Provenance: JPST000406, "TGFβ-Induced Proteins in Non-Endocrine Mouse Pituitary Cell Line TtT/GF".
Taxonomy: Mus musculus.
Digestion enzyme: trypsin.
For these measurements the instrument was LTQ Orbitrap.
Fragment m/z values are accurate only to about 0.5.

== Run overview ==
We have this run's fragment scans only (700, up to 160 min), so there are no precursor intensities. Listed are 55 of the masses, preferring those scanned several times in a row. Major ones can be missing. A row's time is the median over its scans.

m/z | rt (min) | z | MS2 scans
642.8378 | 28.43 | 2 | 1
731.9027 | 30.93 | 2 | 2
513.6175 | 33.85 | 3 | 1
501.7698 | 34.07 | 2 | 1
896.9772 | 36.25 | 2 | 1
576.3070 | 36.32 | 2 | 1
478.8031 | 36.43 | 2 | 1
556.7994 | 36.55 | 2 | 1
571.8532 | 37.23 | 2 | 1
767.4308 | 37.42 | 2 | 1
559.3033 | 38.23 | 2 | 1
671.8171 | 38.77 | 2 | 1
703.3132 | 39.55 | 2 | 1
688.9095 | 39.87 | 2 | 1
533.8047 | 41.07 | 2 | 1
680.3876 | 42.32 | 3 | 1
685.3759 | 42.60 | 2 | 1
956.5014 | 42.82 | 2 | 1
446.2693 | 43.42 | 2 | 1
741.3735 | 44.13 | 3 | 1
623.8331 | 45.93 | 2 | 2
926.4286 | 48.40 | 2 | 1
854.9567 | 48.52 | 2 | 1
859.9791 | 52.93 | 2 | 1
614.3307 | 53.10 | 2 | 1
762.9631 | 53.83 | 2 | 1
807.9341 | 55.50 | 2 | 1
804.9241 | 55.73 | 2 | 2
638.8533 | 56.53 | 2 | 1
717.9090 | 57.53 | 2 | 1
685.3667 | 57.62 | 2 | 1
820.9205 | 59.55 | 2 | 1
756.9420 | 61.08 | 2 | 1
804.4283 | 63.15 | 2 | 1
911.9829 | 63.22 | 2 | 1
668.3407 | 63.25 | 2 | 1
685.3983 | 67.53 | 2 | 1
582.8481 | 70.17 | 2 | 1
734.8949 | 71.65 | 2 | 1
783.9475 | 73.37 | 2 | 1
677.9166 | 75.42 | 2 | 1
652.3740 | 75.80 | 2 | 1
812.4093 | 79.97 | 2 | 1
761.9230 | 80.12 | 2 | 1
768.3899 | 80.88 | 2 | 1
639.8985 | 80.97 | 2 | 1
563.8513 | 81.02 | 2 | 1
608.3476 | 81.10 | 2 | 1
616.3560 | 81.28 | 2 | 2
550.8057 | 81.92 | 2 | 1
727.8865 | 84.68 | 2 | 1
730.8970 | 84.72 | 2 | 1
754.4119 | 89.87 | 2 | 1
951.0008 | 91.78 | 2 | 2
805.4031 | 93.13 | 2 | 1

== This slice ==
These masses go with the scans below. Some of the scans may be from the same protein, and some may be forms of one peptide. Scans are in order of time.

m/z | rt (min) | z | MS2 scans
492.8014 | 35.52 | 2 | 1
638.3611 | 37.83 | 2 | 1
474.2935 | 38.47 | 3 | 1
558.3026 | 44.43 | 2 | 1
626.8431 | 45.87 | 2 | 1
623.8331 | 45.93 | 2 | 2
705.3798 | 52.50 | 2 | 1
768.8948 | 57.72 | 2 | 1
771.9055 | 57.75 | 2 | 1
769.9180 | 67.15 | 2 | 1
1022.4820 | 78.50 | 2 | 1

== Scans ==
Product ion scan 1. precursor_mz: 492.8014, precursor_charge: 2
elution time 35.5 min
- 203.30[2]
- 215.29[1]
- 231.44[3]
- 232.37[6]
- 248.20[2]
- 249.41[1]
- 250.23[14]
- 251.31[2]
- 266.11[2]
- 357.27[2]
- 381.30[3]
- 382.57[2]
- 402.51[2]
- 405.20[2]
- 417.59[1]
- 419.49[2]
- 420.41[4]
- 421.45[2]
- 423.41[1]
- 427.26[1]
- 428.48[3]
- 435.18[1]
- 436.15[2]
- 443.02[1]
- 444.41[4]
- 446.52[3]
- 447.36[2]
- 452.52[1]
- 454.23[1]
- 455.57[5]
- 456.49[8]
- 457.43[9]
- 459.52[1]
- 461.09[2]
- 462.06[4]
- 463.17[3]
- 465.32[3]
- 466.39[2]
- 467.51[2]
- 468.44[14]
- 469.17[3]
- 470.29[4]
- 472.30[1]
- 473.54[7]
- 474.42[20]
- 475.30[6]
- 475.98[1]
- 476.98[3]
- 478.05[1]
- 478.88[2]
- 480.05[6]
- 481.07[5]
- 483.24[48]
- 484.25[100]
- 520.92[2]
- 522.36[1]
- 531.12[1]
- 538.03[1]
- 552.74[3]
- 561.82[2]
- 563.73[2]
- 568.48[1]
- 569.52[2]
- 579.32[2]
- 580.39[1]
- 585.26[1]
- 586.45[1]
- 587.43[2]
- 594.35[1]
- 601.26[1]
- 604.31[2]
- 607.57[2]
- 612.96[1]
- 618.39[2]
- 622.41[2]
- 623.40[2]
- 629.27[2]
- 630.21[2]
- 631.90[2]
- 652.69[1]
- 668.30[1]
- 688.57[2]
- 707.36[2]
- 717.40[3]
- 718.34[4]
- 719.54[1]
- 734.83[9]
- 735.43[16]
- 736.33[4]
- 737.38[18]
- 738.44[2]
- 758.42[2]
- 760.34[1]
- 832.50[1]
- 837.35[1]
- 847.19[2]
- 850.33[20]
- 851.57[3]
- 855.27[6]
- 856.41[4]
Candidate: K[+6.0201]INELMPK[+6.0201]
Confidence in the match: 99%
From: Mesencephalic astrocyte-derived neurotrophic factor (Manf, Q9CXI5)
Matched peaks: 484.25: prec-H2O++ | 850.33: y7+ | 474.42: b4-NH3+ | 737.38: y6+ | 735.43: b6+ | 250.23: y2+ | 475.30: b4-NH3+ iso1 | 736.33: b6+ iso1 | 718.34: b6-NH3+ | 381.30: y3+ | 717.40: b6-H2O+ | 738.44: y6+ iso1 | 623.40: y5+ | 719.54: b6-NH3+ iso1

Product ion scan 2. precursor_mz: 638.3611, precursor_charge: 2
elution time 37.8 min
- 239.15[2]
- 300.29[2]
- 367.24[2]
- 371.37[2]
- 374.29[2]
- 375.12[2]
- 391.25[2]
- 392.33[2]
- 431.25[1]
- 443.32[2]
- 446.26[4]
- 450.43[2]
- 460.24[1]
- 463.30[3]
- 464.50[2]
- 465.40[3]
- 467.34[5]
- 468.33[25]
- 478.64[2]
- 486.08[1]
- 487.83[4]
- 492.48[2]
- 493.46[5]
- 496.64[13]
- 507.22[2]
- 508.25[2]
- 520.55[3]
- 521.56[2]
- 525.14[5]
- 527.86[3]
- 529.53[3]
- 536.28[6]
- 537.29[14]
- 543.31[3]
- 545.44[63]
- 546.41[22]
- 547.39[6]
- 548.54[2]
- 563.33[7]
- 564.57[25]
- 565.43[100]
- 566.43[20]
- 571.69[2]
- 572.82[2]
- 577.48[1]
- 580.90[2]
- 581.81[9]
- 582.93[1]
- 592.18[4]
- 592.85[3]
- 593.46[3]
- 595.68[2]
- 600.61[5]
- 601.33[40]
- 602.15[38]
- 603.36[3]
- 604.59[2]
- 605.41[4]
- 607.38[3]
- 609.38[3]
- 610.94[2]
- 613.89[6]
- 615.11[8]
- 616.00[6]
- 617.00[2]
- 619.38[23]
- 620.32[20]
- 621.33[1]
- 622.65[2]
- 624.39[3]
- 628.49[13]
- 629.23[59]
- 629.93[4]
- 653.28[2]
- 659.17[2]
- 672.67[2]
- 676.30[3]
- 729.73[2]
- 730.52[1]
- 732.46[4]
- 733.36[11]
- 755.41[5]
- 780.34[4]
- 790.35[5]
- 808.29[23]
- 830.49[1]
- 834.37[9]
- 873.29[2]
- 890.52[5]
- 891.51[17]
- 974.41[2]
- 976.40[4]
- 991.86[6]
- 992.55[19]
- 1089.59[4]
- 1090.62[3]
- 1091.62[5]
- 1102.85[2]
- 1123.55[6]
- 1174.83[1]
Candidate: IAVTGTGAHPAFK[+6.0201]
Confidence in the match: 99%
From: Glutathione peroxidase 7 (Gpx7, Q99LJ6)
Matched peaks: 629.23: prec-H2O++ | 468.33: y4+ | 808.29: b9+ | 992.55: y10+ | 891.51: y9+ | 537.29: y11-H2O++ | 496.64: y10++ | 733.36: y7+ | 834.37: y8+ | 581.81: y12++ | 1123.55: b12+ | 1091.62: y11+ | 790.35: b9-H2O+ | 605.41: y5+ | 446.26: y9++ | 676.30: y6+ | 543.31: b6+ | 371.37: y3+ | 653.28: b8-H2O+ | 300.29: y2+

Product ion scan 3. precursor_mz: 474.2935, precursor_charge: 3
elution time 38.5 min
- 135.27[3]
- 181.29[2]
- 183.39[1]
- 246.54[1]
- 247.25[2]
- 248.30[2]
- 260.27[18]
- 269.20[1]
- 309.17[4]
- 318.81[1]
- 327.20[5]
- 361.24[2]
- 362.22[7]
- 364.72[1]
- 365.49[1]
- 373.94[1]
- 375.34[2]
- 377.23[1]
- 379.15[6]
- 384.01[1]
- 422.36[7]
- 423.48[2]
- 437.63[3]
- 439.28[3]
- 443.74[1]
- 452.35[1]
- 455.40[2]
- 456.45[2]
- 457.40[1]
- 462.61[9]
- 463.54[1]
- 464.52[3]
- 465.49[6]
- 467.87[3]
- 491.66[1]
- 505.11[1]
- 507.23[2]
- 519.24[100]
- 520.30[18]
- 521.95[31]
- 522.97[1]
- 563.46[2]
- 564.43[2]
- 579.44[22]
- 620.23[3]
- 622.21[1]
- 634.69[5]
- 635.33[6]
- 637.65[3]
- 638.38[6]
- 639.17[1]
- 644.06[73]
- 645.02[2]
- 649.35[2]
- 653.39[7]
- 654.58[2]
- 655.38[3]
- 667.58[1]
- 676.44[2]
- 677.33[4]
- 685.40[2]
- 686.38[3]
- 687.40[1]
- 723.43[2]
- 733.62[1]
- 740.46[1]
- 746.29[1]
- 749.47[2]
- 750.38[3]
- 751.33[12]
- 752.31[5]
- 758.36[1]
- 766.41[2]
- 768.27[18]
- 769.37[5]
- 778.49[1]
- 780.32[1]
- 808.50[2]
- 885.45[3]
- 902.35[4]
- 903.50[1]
Candidate: K[+6.0201]EDLYLK[+6.0201]PIQR[+6.0201]
Confidence in the match: 99%
From: Elongation factor 2 (Eef2, P58252)
Matched peaks: 519.24: y4+ | 644.06: y10++ | 521.95: y8++ | 579.44: y9++ | 260.27: y4++ | 520.30: y4+ iso1 | 768.27: b6+ | 751.33: b6-NH3+ | 653.39: y5+ | 422.36: y3+ | 465.49: y7++ | 379.15: b3+ | 769.37: b6+ iso1 | 752.31: b6-NH3+ iso1 | 327.20: y5++ | 309.17: y2+ | 655.38: b5+ | 750.38: b6-H2O+ | 885.45: b7-NH3+ | 766.41: y6+ | 654.58: y5+ iso1 | 423.48: y3+ iso1

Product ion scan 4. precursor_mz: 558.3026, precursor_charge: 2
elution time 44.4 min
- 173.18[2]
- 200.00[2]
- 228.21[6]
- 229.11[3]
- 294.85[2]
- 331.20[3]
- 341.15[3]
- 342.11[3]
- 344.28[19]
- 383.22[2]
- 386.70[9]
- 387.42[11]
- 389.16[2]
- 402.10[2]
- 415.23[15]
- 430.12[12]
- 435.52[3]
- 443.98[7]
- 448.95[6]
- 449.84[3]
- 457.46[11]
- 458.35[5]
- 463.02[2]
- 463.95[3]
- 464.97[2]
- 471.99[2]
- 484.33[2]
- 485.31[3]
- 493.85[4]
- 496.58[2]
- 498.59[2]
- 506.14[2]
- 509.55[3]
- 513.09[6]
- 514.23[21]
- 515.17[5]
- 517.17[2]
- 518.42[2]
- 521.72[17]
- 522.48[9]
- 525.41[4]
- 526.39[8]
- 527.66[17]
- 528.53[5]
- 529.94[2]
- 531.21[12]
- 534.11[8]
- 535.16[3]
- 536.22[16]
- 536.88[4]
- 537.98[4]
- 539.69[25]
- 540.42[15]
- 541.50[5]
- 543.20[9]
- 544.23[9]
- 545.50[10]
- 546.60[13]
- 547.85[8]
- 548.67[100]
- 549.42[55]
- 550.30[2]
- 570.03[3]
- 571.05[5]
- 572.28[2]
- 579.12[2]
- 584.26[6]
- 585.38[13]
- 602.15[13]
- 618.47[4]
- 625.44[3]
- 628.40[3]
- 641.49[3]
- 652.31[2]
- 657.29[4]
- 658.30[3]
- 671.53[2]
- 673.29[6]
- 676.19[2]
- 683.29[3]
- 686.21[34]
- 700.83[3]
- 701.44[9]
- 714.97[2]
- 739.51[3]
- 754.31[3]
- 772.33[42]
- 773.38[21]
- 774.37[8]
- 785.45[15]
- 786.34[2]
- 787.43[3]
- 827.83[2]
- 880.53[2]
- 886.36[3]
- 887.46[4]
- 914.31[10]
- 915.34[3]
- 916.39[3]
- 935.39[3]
Candidate: GAAMVTAVAYR[+6.0201]
Confidence in the match: 99%
From: Hexokinase-1 (Hk1, P17710) (or a close relative)
Matched peaks: 549.42: prec-H2O++ | 772.33: b9+ | 686.21: y6+ | 514.23: y4+ | 773.38: b9+ iso1 | 344.28: y2+ | 785.45: y7+ | 415.23: y3+ | 602.15: b7+ | 585.38: y5+ | 430.12: b5+ | 531.21: b6+ | 701.44: b8+ | 584.26: b7-H2O+ | 515.17: y4+ iso1 | 935.39: b10+ | 754.31: b9-H2O+ | 683.29: b8-H2O+ | 200.00: b3+ | 786.34: y7+ iso1

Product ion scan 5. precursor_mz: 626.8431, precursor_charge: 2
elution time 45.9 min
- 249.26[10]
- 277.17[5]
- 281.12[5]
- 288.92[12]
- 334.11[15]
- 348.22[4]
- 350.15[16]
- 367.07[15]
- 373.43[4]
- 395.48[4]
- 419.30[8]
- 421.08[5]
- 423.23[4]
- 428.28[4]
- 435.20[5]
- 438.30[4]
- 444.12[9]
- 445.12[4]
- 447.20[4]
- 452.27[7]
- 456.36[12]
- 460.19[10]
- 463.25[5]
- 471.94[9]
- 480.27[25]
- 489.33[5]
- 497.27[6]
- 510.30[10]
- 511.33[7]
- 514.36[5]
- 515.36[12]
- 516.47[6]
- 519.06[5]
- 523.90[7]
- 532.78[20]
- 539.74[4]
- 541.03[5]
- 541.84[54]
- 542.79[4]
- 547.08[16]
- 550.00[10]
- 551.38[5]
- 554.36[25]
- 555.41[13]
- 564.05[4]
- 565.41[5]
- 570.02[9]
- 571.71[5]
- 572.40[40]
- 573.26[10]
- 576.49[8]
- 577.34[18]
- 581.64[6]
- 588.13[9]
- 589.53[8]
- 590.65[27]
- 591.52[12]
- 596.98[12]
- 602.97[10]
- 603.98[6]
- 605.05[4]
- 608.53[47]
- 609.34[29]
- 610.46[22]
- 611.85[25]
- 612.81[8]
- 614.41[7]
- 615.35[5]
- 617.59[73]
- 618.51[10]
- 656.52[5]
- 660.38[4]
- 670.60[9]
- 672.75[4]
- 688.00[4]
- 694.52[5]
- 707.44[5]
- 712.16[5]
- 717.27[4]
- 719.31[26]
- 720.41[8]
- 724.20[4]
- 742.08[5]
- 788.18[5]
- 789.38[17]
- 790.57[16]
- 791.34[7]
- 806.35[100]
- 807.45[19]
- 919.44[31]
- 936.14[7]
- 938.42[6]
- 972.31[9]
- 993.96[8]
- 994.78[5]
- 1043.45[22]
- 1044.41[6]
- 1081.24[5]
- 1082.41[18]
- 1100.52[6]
Candidate: VAYISFGPHAGK[+6.0201]
Confidence in the match: 99%
From: Large ribosomal subunit protein eL14 (Rpl14, Q9CR57)
Matched peaks: 806.35: y8+ | 617.59: prec-H2O++ | 541.84: y10++ | 572.40: y6+ | 919.44: y9+ | 719.31: y7+ | 1043.45: b10+ | 807.45: y8+ iso1 | 577.34: y11++ | 1082.41: y10+ or b11-H2O+ | 789.38: y8-NH3+ | 334.11: b3+ | 515.36: y5+ | 573.26: y6+ iso1 | 460.19: y9++ | 972.31: b9+ | 720.41: y7+ iso1 | 497.27: y5-H2O+ | 1044.41: b10+ iso1 | 1100.52: b11+ | 516.47: y5+ iso1 | 281.12: y3+ | 447.20: b4+

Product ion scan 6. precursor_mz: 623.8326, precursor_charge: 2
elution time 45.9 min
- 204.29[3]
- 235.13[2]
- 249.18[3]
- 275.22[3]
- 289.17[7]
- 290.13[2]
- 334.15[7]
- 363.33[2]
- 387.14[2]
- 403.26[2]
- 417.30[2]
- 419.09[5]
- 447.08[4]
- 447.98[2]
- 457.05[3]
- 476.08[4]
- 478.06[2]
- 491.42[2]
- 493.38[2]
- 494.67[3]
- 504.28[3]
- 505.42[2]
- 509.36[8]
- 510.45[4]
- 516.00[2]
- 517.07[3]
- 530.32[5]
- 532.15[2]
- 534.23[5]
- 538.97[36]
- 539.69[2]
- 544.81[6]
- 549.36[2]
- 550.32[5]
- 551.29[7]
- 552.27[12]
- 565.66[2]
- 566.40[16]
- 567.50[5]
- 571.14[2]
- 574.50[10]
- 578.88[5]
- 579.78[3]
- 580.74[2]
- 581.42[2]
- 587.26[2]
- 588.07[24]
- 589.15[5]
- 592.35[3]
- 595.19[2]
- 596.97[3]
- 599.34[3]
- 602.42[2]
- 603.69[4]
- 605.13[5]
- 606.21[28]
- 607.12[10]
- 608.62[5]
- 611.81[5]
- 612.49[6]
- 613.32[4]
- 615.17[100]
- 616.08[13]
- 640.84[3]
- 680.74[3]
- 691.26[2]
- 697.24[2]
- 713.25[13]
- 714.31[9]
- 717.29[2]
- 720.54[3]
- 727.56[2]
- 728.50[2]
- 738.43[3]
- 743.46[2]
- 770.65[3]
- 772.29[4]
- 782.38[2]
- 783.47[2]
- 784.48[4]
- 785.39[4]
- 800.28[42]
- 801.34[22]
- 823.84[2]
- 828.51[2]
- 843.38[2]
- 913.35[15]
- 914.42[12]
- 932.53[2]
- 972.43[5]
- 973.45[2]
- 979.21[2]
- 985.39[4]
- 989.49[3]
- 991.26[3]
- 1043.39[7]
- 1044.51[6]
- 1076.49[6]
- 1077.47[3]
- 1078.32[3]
Relative to scan 5, the neutral mass is about 6.02 Da lighter. Recurring here: that scan's b3+, b4+, b9+ and b10+. Moved by the same mass: scan 5's y3+ to 275.22, y5+ to 509.36, y6+ to 566.40, y7+ to 713.25, y8+ to 800.28.
Candidate: VAYISFGPHAGK
Confidence in the match: 99%
From: Large ribosomal subunit protein eL14 (Rpl14, Q9CR57)
Matched peaks: 615.17: prec-H2O++ | 800.28: y8+ | 538.97: y10++ | 801.34: y8+ iso1 | 566.40: y6+ | 913.35: y9+ | 713.25: y7+ | 574.50: y11++ | 509.36: y5+ | 334.15: b3+ | 1043.39: b10+ | 1076.49: y10+ | 972.43: b9+ | 567.50: y6+ iso1 | 534.23: b5+ | 447.08: b4+ | 275.22: y3+ | 738.43: b7+ | 1077.47: y10+ iso1 | 973.45: b9+ iso1 | 782.38: y8-H2O+

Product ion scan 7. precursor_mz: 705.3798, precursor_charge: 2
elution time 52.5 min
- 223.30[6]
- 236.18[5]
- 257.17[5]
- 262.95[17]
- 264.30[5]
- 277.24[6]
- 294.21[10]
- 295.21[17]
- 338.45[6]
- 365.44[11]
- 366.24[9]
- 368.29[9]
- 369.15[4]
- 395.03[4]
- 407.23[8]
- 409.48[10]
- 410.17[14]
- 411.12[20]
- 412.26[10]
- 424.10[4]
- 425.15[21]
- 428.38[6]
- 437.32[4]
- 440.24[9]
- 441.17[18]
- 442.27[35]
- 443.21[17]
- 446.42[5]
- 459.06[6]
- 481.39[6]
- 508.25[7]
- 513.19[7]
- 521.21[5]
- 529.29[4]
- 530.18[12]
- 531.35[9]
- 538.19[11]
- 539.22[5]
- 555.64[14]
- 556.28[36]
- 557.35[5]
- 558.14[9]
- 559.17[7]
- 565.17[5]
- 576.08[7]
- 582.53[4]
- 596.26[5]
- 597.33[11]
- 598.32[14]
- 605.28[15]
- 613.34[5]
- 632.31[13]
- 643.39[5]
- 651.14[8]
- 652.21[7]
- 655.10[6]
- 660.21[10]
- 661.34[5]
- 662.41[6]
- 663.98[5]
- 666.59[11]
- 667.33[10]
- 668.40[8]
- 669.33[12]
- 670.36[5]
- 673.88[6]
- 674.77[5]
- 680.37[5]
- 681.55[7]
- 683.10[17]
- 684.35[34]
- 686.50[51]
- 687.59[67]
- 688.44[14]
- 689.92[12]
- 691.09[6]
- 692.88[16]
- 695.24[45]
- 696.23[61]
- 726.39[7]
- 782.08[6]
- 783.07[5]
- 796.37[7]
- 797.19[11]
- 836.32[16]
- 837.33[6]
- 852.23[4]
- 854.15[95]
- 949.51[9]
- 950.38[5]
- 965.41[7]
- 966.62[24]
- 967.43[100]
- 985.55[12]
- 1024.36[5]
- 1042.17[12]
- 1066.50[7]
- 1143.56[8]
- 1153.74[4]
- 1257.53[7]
Candidate: AGQSVIGLQMGTNK[+6.0201]
Confidence in the match: 99%
From: Calponin-3 (Cnn3, Q9DAW9)
Matched peaks: 967.43: y9+ | 854.15: y8+ | 696.23: prec-H2O++ | 556.28: y5+ or b6+ | 684.35: y6+ | 425.15: y4+ or b5-H2O+ | 836.32: b9-H2O+ or y8-H2O+ | 985.55: b10+ | 797.19: y7+ | 538.19: b6-H2O+ or y5-H2O+ | 667.33: y6-NH3+ | 368.29: y3+ | 949.51: y9-H2O+ | 407.23: y4-H2O+ | 1143.56: b12+ | 1257.53: b13+ | 1066.50: y10+ | 726.39: b8+ | 1024.36: b11-H2O+ | 257.17: b3+ | 596.26: b7-NH3+ | 613.34: b7+

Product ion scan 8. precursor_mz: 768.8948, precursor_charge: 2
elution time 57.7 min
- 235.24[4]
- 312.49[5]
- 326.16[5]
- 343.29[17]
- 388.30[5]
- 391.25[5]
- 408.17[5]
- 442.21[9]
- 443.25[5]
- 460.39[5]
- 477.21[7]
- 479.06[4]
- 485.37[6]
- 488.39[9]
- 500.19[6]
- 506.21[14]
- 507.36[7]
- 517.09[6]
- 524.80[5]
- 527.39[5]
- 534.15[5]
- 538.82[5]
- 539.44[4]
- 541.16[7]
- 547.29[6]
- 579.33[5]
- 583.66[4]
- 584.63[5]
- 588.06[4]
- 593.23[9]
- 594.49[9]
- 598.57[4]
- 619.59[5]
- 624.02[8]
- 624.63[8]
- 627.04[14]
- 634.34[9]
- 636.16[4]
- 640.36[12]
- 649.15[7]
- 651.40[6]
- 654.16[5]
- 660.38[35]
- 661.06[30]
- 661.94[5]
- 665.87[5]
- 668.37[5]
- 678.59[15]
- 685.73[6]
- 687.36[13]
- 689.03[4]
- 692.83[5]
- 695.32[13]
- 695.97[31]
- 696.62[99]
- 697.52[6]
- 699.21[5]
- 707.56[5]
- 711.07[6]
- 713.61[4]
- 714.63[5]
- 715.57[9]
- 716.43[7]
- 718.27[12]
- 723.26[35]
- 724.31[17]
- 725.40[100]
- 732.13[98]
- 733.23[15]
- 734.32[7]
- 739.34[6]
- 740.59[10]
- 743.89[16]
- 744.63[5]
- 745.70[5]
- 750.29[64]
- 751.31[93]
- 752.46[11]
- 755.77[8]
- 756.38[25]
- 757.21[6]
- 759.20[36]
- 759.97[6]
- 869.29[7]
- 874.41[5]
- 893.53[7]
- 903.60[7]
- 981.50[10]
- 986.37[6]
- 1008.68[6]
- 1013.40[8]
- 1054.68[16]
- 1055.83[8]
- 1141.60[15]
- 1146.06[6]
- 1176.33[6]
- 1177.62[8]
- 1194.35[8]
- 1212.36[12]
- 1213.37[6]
Candidate: GPGLASGQLYSYPAR
Confidence in the match: 99%
From: Zinc finger protein ubi-d4 (Dpf2, Q61103)
Matched peaks: 756.38: y6+ | 343.29: y3+ | 1054.68: y9+ | 1141.60: y10+ | 506.21: y4+ | 640.36: a8+ | 740.59: y14++ | 593.23: y5+ | 488.39: y4-H2O+ | 1013.40: b11-H2O+ | 1177.62: b12-NH3+ | 1055.83: y9+ iso1 | 757.21: y6+ iso1 | 739.34: y6-NH3+ | 651.40: b8-NH3+ | 326.16: y3-NH3+ | 668.37: b8+

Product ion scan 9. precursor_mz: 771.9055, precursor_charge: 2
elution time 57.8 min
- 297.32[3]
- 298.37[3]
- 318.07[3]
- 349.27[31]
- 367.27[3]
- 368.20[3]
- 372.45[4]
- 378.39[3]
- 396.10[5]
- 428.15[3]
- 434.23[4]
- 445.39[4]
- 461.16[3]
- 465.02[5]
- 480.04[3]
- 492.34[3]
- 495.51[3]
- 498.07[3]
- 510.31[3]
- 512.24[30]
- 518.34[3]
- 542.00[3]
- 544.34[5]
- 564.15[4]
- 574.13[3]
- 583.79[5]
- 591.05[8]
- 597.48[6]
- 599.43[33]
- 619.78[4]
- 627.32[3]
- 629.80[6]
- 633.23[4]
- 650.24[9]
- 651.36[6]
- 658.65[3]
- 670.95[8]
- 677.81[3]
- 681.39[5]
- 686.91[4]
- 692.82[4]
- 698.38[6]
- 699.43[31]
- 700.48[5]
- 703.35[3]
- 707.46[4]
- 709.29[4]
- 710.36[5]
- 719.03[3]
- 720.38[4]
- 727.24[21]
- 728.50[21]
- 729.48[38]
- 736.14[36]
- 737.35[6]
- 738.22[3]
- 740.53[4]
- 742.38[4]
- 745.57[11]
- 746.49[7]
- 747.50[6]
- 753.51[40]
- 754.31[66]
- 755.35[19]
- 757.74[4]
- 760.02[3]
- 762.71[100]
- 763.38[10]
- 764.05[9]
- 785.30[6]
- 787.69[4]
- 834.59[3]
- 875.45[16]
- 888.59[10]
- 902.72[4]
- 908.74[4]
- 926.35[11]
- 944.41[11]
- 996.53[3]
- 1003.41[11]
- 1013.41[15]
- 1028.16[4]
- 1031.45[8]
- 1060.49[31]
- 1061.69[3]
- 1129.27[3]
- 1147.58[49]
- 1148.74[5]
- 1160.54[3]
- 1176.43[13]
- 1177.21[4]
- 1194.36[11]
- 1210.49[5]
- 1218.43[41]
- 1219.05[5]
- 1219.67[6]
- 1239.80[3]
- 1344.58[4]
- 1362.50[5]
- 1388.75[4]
Against scan 8, this peptide measures about 6.02 Da heavier. Shifted by that mass: that scan's y3+ to 349.27, y4+ to 512.24, y5+ to 599.43, y9+ to 1060.49, y10+ to 1147.58.
Candidate: GPGLASGQLYSYPAR[+6.0201]
Confidence in the match: 99%
From: Zinc finger protein ubi-d4 (Dpf2, Q61103)
Matched peaks: 762.71: prec-H2O++ | 1147.58: y10+ | 1218.43: y11+ | 599.43: y5+ | 349.27: y3+ | 1060.49: y9+ | 512.24: y4+ | 875.45: y7+ | 1013.41: b11-H2O+ | 1176.43: b12-H2O+ | 1194.36: b12+ | 944.41: b10+ | 1003.41: y8+ | 926.35: b10-H2O+ | 650.24: b8-H2O+ | 1031.45: b11+ | 1148.74: y10+ iso1 | 396.10: b5+ | 1362.50: b14+ | 1388.75: y13+ | 1344.58: b14-H2O+

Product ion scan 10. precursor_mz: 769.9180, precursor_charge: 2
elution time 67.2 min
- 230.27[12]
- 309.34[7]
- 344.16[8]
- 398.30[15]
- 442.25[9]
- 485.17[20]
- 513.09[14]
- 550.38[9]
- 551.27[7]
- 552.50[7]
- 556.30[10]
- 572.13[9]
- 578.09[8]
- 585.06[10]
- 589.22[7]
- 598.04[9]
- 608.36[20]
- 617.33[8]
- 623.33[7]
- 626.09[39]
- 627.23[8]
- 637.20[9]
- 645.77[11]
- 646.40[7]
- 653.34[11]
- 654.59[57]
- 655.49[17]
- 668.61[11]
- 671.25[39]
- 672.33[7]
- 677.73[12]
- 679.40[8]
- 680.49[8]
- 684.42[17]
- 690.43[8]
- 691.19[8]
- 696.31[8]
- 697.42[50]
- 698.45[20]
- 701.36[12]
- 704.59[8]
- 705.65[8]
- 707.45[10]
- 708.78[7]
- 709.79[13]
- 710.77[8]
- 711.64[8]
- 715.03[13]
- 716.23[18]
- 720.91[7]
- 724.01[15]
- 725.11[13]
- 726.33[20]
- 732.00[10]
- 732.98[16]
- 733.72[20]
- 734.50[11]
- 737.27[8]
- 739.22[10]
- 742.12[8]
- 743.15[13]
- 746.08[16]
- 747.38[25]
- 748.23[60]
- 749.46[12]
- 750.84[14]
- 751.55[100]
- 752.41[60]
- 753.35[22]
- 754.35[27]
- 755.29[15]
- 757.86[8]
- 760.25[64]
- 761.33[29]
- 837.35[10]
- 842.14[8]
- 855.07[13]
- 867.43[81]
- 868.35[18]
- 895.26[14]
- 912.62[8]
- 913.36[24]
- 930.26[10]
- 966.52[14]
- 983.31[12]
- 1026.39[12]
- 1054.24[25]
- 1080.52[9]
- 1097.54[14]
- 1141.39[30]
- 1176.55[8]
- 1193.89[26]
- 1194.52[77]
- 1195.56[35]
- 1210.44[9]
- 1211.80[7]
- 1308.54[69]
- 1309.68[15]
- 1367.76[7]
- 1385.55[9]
Candidate: AIWAALQTQASSSAK[+6.0201]
Confidence in the match: 99%
From: UDP-glucose:glycoprotein glucosyltransferase 1 (Uggt1, Q6P5E4)
Matched peaks: 626.09: b6+ | 1141.39: b11+ | 754.35: b7+ | 1054.24: b10+ | 913.36: y9+ | 485.17: y5+ | 608.36: b6-H2O+ | 755.29: b7+ iso1 | 398.30: y4+ | 1097.54: y11+ | 513.09: b5+ | 1026.39: y10+ | 983.31: b9+ | 677.73: y13++ | 837.35: b8-H2O+ | 556.30: y6+ | 1210.44: b12-H2O+ | 442.25: b4+ | 737.27: b7-NH3+ | 627.23: b6+ iso1

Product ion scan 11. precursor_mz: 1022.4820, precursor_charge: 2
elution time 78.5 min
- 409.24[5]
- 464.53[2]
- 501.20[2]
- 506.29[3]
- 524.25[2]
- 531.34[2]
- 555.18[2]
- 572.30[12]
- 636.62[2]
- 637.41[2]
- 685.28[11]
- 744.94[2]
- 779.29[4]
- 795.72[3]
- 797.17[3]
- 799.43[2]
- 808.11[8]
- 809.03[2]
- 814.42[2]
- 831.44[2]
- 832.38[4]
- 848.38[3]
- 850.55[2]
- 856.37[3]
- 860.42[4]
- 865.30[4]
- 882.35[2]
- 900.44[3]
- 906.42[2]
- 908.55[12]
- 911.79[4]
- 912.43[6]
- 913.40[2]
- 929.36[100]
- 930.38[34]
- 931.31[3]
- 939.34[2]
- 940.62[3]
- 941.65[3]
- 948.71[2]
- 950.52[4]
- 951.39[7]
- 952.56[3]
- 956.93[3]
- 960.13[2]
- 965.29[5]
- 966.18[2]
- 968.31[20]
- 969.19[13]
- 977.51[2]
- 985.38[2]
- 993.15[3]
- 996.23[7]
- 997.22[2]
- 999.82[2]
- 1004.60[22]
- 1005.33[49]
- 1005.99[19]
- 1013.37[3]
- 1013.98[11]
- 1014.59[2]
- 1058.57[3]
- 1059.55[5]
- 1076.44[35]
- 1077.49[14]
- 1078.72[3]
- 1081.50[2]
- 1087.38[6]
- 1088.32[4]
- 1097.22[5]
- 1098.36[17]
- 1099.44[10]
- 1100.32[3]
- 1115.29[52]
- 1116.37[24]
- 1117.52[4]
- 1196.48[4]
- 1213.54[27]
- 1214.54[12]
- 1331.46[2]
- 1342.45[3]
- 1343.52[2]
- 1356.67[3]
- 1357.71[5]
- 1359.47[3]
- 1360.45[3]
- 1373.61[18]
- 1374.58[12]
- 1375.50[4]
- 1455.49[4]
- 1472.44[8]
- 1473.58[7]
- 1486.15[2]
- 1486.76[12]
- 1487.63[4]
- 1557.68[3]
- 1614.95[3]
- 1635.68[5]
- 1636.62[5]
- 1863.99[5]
Candidate: GGNSNGALC[+57.0215]HFPFLYNNR[+6.0201]
Confidence in the match: 99%
From: Fibronectin (Fn1, P11276)
Matched peaks: 929.36: y7+ | 1115.29: b11+ | 1076.44: y8+ | 930.38: y7+ iso1 | 1213.54: y9+ | 1116.37: b11+ iso1 | 968.31: b10+ | 1373.61: y10+ | 1098.36: b11-NH3+ | 1077.49: y8+ iso1 | 969.19: b10+ iso1 | 1486.76: y11+ | 1374.58: y10+ iso1 | 572.30: y4+ | 908.55: y15++ | 1214.54: y9+ iso1 | 685.28: y5+ | 1099.44: b11-NH3+ iso1 | 1472.44: b14+ | 1473.58: b14+ iso1 | 951.39: b10-NH3+ | 1087.38: a11+ | 912.43: y7-NH3+ | 409.24: y3+ | 1636.62: b15+ iso1 | 1059.55: y8-NH3+ | 1635.68: b15+ | 779.29: y12++ | 832.38: y6+ | 1455.49: b14-NH3+ | 1487.63: y11+ iso1 | 1196.48: y9-NH3+ | 1342.45: b13-NH3+ | 1359.47: b13+ | 952.56: b10-NH3+ iso1 | 1557.68: y12+ | 1013.37: prec-H2O++ | 555.18: y4-NH3+ | 913.40: y7-NH3+ iso1 | 1343.52: b13-NH3+ iso1

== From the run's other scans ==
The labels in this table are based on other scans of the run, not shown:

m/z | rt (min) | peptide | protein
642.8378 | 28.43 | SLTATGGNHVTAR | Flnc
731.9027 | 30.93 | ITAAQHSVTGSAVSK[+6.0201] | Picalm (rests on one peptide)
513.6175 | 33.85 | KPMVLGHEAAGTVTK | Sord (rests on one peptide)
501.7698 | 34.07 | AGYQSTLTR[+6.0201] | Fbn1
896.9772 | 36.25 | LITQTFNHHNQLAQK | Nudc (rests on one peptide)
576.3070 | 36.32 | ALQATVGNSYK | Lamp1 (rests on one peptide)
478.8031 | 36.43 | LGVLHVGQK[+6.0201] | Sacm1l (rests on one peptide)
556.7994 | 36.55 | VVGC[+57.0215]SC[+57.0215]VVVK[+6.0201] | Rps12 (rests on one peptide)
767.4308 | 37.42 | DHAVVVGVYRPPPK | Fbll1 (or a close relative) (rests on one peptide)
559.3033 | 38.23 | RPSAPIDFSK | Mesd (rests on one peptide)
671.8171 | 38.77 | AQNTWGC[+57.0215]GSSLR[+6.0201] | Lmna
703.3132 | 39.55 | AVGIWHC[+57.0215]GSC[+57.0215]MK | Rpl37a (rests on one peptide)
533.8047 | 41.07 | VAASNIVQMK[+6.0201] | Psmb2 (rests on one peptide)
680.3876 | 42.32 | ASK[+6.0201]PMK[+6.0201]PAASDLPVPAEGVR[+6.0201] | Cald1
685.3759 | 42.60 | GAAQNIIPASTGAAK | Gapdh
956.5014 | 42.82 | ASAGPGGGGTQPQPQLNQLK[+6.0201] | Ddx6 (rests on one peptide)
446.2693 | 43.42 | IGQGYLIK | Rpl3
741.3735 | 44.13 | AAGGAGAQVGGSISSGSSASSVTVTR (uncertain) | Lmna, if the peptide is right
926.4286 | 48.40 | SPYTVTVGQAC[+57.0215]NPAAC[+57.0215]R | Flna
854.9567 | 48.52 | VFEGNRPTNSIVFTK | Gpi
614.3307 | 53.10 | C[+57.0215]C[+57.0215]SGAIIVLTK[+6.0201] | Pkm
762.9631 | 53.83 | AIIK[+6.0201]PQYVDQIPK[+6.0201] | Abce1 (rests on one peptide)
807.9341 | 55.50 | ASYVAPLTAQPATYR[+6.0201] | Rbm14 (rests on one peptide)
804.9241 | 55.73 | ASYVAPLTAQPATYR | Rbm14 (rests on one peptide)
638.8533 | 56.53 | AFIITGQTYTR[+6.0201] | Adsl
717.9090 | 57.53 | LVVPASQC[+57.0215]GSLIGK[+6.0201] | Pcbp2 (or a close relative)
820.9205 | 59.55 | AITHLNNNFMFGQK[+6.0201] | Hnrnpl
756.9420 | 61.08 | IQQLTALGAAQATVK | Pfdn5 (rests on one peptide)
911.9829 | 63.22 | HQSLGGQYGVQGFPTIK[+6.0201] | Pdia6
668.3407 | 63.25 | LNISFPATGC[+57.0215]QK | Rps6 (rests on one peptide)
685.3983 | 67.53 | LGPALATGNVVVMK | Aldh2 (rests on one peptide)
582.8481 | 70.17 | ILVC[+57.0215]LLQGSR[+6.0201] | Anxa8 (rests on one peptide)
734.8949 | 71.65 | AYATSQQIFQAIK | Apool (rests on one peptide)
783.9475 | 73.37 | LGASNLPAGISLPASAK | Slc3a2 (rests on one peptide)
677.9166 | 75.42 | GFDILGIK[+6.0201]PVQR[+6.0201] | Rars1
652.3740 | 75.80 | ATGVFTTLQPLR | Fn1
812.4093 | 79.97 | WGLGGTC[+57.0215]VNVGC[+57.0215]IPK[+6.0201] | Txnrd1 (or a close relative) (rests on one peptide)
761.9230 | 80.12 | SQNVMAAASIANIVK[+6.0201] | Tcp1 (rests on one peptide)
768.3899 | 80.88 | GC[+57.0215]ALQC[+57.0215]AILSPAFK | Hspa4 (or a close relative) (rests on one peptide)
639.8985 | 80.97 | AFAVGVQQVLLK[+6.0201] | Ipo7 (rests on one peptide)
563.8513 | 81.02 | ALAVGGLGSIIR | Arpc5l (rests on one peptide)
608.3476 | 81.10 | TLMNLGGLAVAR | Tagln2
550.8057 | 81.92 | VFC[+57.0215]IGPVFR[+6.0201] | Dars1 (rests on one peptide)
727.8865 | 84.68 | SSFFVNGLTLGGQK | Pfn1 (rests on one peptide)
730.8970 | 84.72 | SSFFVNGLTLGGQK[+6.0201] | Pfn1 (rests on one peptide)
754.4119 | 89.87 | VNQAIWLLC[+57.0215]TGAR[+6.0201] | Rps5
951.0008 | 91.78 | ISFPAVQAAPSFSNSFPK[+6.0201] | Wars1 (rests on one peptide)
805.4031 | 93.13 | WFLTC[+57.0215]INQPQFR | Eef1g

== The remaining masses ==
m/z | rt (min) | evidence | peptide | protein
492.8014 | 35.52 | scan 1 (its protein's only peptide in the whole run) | K[+6.0201]INELMPK[+6.0201] | Manf (rests on one peptide)
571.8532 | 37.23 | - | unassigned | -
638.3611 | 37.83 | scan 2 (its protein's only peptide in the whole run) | IAVTGTGAHPAFK[+6.0201] | Gpx7 (rests on one peptide)
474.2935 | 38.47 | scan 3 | K[+6.0201]EDLYLK[+6.0201]PIQR[+6.0201] | Eef2
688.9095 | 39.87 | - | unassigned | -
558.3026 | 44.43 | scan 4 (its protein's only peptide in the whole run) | GAAMVTAVAYR[+6.0201] | Hk1 (or a close relative) (rests on one peptide)
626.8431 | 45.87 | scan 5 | VAYISFGPHAGK[+6.0201] | Rpl14
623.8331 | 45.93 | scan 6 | VAYISFGPHAGK | Rpl14
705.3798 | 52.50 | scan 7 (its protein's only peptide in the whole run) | AGQSVIGLQMGTNK[+6.0201] | Cnn3 (rests on one peptide)
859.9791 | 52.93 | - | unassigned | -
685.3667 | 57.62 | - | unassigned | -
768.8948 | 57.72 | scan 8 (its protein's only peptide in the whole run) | GPGLASGQLYSYPAR | Dpf2 (rests on one peptide)
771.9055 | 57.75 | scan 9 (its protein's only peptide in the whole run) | GPGLASGQLYSYPAR[+6.0201] | Dpf2 (rests on one peptide)
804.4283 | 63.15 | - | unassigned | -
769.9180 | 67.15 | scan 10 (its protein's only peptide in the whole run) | AIWAALQTQASSSAK[+6.0201] | Uggt1 (rests on one peptide)
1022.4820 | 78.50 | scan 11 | GGNSNGALC[+57.0215]HFPFLYNNR[+6.0201] | Fn1
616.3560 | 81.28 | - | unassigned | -